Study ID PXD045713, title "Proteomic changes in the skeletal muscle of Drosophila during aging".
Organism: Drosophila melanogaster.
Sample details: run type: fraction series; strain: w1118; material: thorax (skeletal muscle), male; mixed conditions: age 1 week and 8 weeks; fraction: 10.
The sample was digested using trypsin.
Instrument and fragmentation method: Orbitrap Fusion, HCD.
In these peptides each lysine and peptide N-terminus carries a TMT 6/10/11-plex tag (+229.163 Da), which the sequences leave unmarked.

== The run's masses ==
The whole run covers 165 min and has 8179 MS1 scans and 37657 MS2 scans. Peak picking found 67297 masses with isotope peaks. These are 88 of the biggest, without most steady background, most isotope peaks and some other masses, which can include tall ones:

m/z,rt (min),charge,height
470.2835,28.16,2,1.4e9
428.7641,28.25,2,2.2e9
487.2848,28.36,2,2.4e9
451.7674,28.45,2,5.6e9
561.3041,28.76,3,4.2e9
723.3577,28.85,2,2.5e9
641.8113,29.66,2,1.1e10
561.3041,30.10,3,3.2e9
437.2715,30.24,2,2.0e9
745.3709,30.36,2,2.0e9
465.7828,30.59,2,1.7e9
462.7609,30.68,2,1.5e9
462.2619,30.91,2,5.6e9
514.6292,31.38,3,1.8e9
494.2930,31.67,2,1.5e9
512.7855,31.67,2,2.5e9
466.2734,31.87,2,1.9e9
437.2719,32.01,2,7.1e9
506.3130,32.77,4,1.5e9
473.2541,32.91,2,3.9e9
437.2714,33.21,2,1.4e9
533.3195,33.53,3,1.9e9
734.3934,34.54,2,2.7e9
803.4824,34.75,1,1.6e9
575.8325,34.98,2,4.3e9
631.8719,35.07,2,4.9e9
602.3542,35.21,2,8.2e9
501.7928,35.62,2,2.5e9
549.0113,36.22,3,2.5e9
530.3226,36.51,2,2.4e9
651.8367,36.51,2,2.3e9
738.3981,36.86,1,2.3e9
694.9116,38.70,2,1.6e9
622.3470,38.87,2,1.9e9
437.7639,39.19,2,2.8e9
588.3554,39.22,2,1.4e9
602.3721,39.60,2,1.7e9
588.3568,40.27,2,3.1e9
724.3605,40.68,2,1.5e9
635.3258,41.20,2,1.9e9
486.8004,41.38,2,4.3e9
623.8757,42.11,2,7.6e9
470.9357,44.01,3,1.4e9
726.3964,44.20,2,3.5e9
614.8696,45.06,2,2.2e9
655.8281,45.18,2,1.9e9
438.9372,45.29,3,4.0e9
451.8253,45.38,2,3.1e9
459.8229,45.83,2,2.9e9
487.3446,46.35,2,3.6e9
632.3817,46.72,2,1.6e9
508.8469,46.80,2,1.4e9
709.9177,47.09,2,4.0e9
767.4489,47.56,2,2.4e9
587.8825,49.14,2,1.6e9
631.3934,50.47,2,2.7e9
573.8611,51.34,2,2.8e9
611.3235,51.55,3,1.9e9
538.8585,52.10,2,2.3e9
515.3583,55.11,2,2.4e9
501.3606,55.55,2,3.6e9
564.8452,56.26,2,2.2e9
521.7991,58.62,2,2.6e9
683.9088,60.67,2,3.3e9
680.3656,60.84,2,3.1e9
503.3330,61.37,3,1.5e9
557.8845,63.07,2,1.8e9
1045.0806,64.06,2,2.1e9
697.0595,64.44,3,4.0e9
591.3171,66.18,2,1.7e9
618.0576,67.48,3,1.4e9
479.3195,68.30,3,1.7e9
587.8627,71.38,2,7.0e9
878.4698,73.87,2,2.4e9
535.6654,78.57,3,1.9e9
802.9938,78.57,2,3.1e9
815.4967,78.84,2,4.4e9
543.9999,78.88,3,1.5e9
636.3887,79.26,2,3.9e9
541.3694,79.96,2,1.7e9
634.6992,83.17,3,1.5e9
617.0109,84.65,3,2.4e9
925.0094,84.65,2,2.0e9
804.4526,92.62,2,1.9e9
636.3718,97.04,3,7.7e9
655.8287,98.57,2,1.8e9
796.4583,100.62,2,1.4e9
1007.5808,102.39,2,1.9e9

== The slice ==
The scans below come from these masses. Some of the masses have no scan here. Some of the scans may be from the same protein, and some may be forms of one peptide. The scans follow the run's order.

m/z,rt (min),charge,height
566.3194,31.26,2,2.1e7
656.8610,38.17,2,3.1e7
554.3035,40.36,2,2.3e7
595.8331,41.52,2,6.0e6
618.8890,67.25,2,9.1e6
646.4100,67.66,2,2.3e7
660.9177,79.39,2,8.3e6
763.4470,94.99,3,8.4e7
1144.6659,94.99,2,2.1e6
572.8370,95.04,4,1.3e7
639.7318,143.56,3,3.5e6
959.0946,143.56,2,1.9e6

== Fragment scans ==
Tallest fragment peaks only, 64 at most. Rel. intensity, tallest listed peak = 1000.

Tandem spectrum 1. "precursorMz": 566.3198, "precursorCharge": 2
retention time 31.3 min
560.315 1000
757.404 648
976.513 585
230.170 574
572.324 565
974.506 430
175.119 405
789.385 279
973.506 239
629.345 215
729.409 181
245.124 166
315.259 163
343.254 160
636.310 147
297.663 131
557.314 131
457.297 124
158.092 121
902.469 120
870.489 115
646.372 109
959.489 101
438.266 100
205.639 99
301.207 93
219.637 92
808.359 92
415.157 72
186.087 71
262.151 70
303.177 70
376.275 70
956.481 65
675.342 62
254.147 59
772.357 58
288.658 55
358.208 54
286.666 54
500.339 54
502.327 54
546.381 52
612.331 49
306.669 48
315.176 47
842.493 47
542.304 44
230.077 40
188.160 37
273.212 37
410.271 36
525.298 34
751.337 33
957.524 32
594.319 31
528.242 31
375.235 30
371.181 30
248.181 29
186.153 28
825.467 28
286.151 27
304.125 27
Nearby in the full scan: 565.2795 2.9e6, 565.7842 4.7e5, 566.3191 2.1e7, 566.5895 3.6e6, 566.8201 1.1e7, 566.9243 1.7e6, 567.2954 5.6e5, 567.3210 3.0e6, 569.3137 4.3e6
Ion assignments: {"175.119": "y1 +R", "262.151": "y2 +S", "375.235": "y3 +I", "560.315": "y5 +GQ", "675.342": "y6 +D", "789.385": "y7 +N", "343.254": "b1 +I", "457.297": "b2 +N", "572.324": "b3 +D", "629.345": "b4 +G", "757.404": "b5 +Q", "870.489": "b6 +I", "957.524": "b7 +S", "158.092": "y1-NH3", "245.124": "y2-NH3", "358.208": "y3-NH3", "542.304": "y5-H2O", "772.357": "y7-NH3", "315.259": "a1", "729.409": "a5", "842.493": "a6", "557.314": "precursor-H2O²⁺", "186.087": "int(GQ)", "230.077": "int(ND)", "415.157": "int(NDGQ)", "230.170": "cleaved tag"}
Match: INDGQISR
P(correct): 99%
Another precursor seems to contribute: AHSSM[Oxidation]MGDGFEQR/3 at m/z 566.59, with y2 303.177, b2 438.266, b3 525.298, b4 612.331, y5 636.310, y6 751.337, y7 808.359

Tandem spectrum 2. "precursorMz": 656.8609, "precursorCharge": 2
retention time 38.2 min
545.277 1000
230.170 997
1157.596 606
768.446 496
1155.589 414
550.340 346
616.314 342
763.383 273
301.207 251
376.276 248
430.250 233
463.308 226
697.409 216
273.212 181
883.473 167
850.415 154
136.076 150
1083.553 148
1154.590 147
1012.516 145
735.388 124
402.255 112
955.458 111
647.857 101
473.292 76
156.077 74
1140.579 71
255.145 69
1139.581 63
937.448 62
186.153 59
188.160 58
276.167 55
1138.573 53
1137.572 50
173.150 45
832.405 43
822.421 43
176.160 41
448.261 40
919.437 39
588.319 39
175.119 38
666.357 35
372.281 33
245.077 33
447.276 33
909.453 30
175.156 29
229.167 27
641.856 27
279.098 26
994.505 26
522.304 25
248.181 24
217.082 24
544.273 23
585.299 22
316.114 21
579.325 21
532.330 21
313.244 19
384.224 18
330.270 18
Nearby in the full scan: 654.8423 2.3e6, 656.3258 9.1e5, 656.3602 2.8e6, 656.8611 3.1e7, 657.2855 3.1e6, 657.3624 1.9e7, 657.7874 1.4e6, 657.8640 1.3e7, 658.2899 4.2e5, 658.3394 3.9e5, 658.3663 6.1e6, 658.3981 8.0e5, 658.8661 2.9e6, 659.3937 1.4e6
Ion assignments: {"376.276": "y1 +K", "463.308": "y2 +S", "550.340": "y3 +S", "697.409": "y4 +F", "768.446": "y5 +A", "883.473": "y6 +D", "1012.516": "y7 +E", "301.207": "b1 +A", "430.250": "b2 +E", "545.277": "b3 +D", "616.314": "b4 +A", "763.383": "b5 +F", "850.415": "b6 +S", "937.448": "b7 +S", "532.330": "y3-H2O", "994.505": "y7-H2O", "832.405": "b6-H2O", "919.437": "b7-H2O", "273.212": "a1", "402.255": "a2", "588.319": "a4", "735.388": "a5", "822.421": "a6", "909.453": "a7", "647.857": "precursor-H2O²⁺", "217.082": "int(ED-CO)", "245.077": "int(ED)", "316.114": "int(EDA)", "230.170": "cleaved tag"}
Match: AEDAFSSK
P(correct): 99%

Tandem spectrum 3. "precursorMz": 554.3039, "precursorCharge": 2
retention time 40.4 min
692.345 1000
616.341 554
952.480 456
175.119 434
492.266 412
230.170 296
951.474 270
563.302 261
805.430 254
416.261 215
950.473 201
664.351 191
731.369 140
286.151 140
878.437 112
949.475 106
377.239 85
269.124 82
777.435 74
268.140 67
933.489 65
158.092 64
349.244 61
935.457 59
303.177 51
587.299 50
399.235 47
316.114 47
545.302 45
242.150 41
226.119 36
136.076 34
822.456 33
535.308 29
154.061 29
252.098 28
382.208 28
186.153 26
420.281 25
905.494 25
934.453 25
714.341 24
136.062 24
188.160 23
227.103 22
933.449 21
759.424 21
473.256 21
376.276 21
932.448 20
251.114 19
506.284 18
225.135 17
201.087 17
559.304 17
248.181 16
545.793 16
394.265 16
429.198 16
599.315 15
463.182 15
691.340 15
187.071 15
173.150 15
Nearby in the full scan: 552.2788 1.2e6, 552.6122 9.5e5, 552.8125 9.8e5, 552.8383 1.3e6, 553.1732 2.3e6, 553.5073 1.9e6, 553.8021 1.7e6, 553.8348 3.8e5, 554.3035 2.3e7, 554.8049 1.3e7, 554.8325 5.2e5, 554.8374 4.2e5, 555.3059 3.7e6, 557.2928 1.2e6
Ion assignments: {"175.119": "y1 +R", "303.177": "y2 +Q", "416.261": "y3 +I", "545.302": "y4 +E", "731.369": "y6 +EG", "377.239": "b1 +F", "506.284": "b2 +E", "563.302": "b3 +G", "692.345": "b4 +E", "805.430": "b5 +I", "933.489": "b6 +Q", "158.092": "y1-NH3", "286.151": "y2-NH3", "399.235": "y3-NH3", "714.341": "y6-NH3", "349.244": "a1", "535.308": "a3", "664.351": "a4", "777.435": "a5", "905.494": "a6", "545.793": "precursor-NH3²⁺", "187.071": "int(EG)", "242.150": "int(IQ)", "316.114": "int(EGE)", "429.198": "int(EGEI)", "230.170": "cleaved tag"}
Match: FEGEIQR
P(correct): 40%
Alternatives: FEEGIQR 10%

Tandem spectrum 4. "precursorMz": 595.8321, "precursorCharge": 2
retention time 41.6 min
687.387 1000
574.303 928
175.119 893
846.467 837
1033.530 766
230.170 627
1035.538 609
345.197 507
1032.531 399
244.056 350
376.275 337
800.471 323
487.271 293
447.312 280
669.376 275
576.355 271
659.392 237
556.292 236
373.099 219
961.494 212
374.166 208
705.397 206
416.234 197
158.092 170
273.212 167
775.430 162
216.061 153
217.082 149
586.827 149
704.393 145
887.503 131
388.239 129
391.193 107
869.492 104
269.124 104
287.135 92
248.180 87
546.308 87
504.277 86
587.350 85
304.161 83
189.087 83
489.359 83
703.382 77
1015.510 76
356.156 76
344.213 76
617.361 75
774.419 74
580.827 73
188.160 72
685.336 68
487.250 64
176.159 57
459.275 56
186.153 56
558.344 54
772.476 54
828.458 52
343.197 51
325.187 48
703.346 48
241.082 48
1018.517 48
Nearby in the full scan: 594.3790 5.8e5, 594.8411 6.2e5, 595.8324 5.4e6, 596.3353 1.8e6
Ion assignments: {"175.119": "y1 +R", "304.161": "y2 +E", "391.193": "y3 +S", "504.277": "y4 +I", "617.361": "y5 +L", "704.393": "y6 +S", "775.430": "y7 +A", "846.467": "y8 +A", "345.197": "b1 +D", "416.234": "b2 +A", "487.271": "b3 +A", "574.303": "b4 +S", "687.387": "b5 +L", "800.471": "b6 +I", "887.503": "b7 +S", "158.092": "y1-NH3", "287.135": "y2-NH3", "374.166": "y3-NH3", "487.250": "y4-NH3", "828.458": "y8-H2O", "556.292": "b4-H2O", "669.376": "b5-H2O", "869.492": "b7-H2O", "388.239": "a2", "459.275": "a3", "546.308": "a4", "659.392": "a5", "772.476": "a6", "586.827": "precursor-H2O²⁺", "189.087": "int(SE-CO)", "217.082": "int(SE)", "343.197": "int(AASL)", "230.170": "cleaved tag"}
Match: DAASLISER
P(correct): 99%

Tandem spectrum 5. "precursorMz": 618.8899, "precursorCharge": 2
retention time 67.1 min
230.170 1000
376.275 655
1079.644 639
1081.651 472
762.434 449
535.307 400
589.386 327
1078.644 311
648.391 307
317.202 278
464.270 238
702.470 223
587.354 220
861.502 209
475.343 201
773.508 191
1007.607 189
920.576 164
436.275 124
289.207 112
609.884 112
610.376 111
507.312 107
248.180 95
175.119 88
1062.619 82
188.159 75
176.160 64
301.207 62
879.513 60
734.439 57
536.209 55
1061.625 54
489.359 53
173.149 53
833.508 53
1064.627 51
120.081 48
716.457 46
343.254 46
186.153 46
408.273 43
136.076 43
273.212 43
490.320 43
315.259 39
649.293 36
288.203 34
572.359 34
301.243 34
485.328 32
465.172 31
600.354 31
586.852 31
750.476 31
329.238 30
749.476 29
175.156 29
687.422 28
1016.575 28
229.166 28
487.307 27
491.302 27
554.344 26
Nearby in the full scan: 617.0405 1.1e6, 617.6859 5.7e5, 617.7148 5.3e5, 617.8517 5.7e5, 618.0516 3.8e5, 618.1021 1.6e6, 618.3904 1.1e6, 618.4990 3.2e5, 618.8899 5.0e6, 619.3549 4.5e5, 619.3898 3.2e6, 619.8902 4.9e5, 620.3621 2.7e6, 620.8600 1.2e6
Ion assignments: {"376.275": "y1 +K", "475.343": "y2 +V", "589.386": "y3 +N", "702.470": "y4 +L", "773.508": "y5 +A", "920.576": "y6 +F", "317.202": "b1 +S", "464.270": "b2 +F", "535.307": "b3 +A", "648.391": "b4 +L", "762.434": "b5 +N", "861.502": "b6 +V", "572.359": "y3-NH3", "289.207": "a1", "436.275": "a2", "507.312": "a3", "734.439": "a5", "833.508": "a6", "609.884": "precursor-H2O²⁺", "610.376": "precursor-NH3²⁺", "120.081": "imm(F)", "230.170": "cleaved tag"}
Match: SFALNVK
P(correct): 99%

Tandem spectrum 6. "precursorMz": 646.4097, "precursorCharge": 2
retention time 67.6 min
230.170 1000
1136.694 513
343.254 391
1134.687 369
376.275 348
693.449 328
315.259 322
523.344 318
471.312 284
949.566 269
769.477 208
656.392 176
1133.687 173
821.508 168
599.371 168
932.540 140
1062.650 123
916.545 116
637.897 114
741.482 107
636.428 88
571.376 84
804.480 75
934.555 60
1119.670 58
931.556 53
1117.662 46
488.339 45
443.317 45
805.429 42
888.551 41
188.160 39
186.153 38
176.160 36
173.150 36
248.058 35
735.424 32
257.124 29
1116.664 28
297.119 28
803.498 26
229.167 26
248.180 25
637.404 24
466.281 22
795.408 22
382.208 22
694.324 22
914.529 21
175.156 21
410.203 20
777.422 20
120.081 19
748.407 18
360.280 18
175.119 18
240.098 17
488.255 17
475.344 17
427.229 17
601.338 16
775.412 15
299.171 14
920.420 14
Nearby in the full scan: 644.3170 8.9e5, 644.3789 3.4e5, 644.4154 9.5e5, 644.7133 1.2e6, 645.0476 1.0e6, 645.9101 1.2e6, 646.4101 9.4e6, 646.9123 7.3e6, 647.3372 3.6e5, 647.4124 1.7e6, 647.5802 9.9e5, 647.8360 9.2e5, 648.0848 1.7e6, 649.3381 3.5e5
Ion assignments: {"376.275": "y1 +K", "523.344": "y2 +F", "636.428": "y3 +L", "693.449": "y4 +G", "821.508": "y5 +Q", "949.566": "y6 +Q", "343.254": "b1 +I", "471.312": "b2 +Q", "599.371": "b3 +Q", "656.392": "b4 +G", "769.477": "b5 +L", "916.545": "b6 +F", "804.480": "y5-NH3", "932.540": "y6-NH3", "315.259": "a1", "443.317": "a2", "571.376": "a3", "741.482": "a5", "888.551": "a6", "637.404": "precursor-H2O²⁺", "637.897": "precursor-NH3²⁺", "257.124": "int(QQ)", "299.171": "int(QGL)", "427.229": "int(QQGL)", "120.081": "imm(F)", "230.170": "cleaved tag"}
Match: IQQGLFK
P(correct): 99%

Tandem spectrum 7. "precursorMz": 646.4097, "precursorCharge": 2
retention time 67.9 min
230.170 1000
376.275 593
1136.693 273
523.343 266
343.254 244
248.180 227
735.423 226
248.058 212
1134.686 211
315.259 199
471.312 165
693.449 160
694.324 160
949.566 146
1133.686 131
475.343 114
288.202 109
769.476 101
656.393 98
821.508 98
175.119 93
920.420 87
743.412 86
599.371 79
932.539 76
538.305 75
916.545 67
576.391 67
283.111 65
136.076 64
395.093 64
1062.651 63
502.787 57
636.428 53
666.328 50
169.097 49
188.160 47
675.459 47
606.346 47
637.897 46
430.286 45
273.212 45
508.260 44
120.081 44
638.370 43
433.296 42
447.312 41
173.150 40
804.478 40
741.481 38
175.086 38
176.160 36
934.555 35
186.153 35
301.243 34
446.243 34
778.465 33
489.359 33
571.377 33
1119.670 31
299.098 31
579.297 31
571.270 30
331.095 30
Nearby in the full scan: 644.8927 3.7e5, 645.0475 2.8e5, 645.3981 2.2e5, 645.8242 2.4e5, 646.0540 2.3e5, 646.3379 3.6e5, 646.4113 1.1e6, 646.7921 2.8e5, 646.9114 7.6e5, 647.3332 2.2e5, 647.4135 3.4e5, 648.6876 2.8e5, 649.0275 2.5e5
Same precursor as scan 6 and at about the same time. Recurring here: scan 6's b5, b6, y1, y2, y3, y4, y5 and y6.
Ion assignments: {"376.275": "y1 +K", "523.343": "y2 +F", "636.428": "y3 +L", "693.449": "y4 +G", "821.508": "y5 +Q", "949.566": "y6 +Q", "343.254": "b1 +I", "471.312": "b2 +Q", "599.371": "b3 +Q", "656.393": "b4 +G", "769.476": "b5 +L", "916.545": "b6 +F", "804.478": "y5-NH3", "932.539": "y6-NH3", "315.259": "a1", "571.377": "a3", "741.481": "a5", "637.897": "precursor-NH3²⁺", "120.081": "imm(F)", "230.170": "cleaved tag"}
Match: IQQGLFK
P(correct): 99%

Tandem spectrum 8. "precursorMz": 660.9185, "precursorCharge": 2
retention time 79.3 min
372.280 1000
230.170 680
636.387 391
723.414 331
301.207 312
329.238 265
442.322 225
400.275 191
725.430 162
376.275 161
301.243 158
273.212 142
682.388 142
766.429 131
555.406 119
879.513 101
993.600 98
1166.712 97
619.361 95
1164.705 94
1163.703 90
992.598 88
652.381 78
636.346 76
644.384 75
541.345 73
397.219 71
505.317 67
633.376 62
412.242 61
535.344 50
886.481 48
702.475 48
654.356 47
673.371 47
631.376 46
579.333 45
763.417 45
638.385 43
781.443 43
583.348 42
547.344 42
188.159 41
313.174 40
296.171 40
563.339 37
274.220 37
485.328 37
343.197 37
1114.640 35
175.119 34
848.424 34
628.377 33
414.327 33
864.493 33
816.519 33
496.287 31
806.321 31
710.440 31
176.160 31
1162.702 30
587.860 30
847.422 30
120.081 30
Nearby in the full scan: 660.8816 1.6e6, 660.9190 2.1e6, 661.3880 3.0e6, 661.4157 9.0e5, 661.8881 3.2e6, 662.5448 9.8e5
Ion assignments: {"376.275": "y1 +K", "505.317": "y2 +E", "619.361": "y3 +N", "766.429": "y4 +F", "879.513": "y5 +I", "992.598": "y6 +I", "329.238": "b1 +V", "442.322": "b2 +I", "555.406": "b3 +I", "702.475": "b4 +F", "816.519": "b5 +N", "301.243": "a1", "414.327": "a2", "120.081": "imm(F)", "230.170": "cleaved tag", "993.600": "y6 isotope"}
Match: VIIFNEK
P(correct): 99%

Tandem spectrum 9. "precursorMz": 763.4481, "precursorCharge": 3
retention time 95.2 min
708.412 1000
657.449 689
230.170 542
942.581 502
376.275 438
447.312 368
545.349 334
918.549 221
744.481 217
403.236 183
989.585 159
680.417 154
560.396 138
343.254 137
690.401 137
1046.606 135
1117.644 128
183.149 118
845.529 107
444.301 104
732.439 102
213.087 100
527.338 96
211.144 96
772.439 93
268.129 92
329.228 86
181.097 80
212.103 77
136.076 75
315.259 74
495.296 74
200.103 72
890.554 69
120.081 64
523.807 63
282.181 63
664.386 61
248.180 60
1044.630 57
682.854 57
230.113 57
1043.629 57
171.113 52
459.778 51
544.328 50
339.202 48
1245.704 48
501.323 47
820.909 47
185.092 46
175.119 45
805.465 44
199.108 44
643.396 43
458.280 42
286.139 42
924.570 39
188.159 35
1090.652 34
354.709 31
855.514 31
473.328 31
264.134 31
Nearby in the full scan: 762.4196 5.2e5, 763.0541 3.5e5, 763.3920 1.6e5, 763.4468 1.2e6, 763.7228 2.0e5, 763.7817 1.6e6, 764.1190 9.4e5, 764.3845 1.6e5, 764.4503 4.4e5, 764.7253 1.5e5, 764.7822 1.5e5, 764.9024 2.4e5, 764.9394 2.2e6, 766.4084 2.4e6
Ion assignments: {"376.275": "y1 +K", "447.312": "y2 +A", "560.396": "y3 +L", "657.449": "y4 +P", "329.228": "y4²⁺", "744.481": "y5 +S", "845.529": "y6 +T", "942.581": "y7 +P", "1043.629": "y8 +T", "343.254": "b1 +L", "444.301": "b2 +T", "545.349": "b3 +T", "708.412": "b4 +Y", "805.465": "b5 +P", "918.549": "b6 +L", "989.585": "b7 +A", "1046.606": "b8 +G", "1117.644": "b9 +A", "1245.704": "b10 +Q", "924.570": "y7-H2O", "527.338": "b3-H2O", "690.401": "b4-H2O", "315.259": "a1", "680.417": "a4", "890.554": "a6", "171.113": "int(TP-CO)", "181.097": "int(TP-H2O)", "183.149": "int(PL-CO)", "185.092": "int(SP)", "199.108": "int(TP)", "200.103": "int(AQ)", "211.144": "int(PL)", "212.103": "int(QT-H2O)", "230.113": "int(QT)", "268.129": "int(PTS-H2O)", "282.181": "int(PLA)", "286.139": "int(PTS)", "339.202": "int(PLAG)", "136.076": "imm(Y)", "230.170": "cleaved tag", "1044.630": "y8 isotope"}
Match: LTTYPLAGAQTPTSPLAK
P(correct): 99%

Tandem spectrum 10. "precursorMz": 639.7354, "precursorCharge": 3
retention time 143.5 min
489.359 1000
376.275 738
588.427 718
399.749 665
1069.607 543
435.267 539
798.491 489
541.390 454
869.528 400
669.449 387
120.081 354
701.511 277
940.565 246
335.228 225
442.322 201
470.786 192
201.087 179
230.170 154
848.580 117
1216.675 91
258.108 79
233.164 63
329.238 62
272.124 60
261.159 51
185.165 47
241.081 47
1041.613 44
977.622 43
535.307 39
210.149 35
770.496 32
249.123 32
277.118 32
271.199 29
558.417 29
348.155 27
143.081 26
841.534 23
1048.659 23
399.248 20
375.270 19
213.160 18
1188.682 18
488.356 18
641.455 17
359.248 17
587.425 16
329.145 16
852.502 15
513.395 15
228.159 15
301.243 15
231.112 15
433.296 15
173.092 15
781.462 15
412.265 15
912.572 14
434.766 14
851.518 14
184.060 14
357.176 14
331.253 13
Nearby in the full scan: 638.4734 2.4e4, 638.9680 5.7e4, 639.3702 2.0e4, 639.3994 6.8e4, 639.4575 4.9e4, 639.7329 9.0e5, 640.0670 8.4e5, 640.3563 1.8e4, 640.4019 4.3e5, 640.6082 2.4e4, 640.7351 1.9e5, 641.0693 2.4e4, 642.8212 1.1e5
Ion assignments: {"376.275": "y1 +K", "489.359": "y2 +L", "588.427": "y3 +V", "701.511": "y4 +L", "848.580": "y5 +F", "977.622": "y6 +E", "1048.659": "y7 +A", "329.238": "b1 +V", "442.322": "b2 +L", "541.390": "b3 +V", "669.449": "b4 +Q", "798.491": "b5 +E", "869.528": "b6 +A", "940.565": "b7 +A", "1069.607": "b8 +E", "1216.675": "b9 +F", "359.248": "y1-NH3", "781.462": "b5-NH3", "851.518": "b6-H2O", "852.502": "b6-NH3", "301.243": "a1", "513.395": "a3", "641.455": "a4", "770.496": "a5", "841.534": "a6", "912.572": "a7", "1041.613": "a8", "1188.682": "a9", "143.081": "int(AA)", "173.092": "int(EA-CO)", "185.165": "int(LV-CO)", "201.087": "int(EA)", "213.160": "int(LV)", "233.164": "int(FL-CO)", "249.123": "int(EF-CO)", "258.108": "int(QE)", "261.159": "int(FL)", "272.124": "int(EAA)", "277.118": "int(EF)", "329.145": "int(QEA)", "348.155": "int(AEF)", "357.176": "int(VQE)", "120.081": "imm(F)", "230.170": "cleaved tag"}
Match: VLVQEAAEFLVLK
P(correct): 99%

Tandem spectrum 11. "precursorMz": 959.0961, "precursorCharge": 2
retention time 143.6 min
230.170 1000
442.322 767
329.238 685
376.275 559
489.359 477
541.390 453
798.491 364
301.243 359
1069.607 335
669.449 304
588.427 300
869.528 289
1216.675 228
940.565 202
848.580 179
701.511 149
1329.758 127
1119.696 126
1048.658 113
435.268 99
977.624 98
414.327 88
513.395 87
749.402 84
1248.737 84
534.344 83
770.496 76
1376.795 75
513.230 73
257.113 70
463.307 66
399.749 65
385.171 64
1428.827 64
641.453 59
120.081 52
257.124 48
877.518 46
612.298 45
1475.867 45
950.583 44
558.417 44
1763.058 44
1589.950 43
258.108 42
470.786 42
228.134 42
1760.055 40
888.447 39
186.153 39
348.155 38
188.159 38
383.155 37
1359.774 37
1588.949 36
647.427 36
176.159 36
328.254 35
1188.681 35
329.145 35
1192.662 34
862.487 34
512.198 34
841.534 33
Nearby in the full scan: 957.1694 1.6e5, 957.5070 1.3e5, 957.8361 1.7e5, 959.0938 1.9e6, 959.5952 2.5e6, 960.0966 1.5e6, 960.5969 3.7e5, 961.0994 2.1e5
Same neutral mass as scan 10, at another charge and at about the same time. Recurring here: that scan's b9, y1, y2, y3, y4, y5, y6 and y7.
Ion assignments: {"376.275": "y1 +K", "489.359": "y2 +L", "588.427": "y3 +V", "701.511": "y4 +L", "848.580": "y5 +F", "977.624": "y6 +E", "1048.658": "y7 +A", "1119.696": "y8 +A", "1248.737": "y9 +E", "1376.795": "y10 +Q", "1475.867": "y11 +V", "1588.949": "y12 +L", "329.238": "b1 +V", "442.322": "b2 +L", "541.390": "b3 +V", "669.449": "b4 +Q", "798.491": "b5 +E", "869.528": "b6 +A", "940.565": "b7 +A", "1069.607": "b8 +E", "1216.675": "b9 +F", "1329.758": "b10 +L", "1428.827": "b11 +V", "1359.774": "y10-NH3", "301.243": "a1", "414.327": "a2", "513.395": "a3", "641.453": "a4", "770.496": "a5", "841.534": "a6", "1188.681": "a9", "950.583": "precursor-NH3²⁺", "228.134": "int(VQ)", "258.108": "int(QE)", "329.145": "int(QEA)", "348.155": "int(AEF)", "120.081": "imm(F)", "230.170": "cleaved tag", "1589.950": "y12 isotope"}
Match: VLVQEAAEFLVLK
P(correct): 99%

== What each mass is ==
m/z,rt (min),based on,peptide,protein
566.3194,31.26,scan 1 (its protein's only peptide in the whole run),INDGQISR,Cpr51A (rests on one peptide)
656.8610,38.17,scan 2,AEDAFSSK,clu
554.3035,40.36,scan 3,FEGEIQR (only a guess),-
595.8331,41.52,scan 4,DAASLISER,tud
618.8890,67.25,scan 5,SFALNVK,tud
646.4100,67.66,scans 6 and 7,IQQGLFK,clu
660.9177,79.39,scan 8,VIIFNEK,hfp
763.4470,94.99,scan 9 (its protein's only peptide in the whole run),LTTYPLAGAQTPTSPLAK,CLIP-190 (rests on one peptide)
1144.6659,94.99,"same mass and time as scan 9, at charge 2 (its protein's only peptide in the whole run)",LTTYPLAGAQTPTSPLAK,CLIP-190 (rests on one peptide)
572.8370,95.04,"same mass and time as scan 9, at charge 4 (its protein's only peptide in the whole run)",LTTYPLAGAQTPTSPLAK,CLIP-190 (rests on one peptide)
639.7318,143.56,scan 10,VLVQEAAEFLVLK,clu
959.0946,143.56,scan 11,VLVQEAAEFLVLK,clu

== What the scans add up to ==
- Scans 2, 6, 7, 10 and 11: 3 peptides of Protein clueless (clu, A1ZAB5). These scans cover residues 425-432, 845-857 and 1114-1120 of its 1448 residues.
- Scans 4 and 5: 2 peptides of Protein tudor (tud, P25823). These scans cover residues 36-44 and 1270-1276 of its 2515 residues.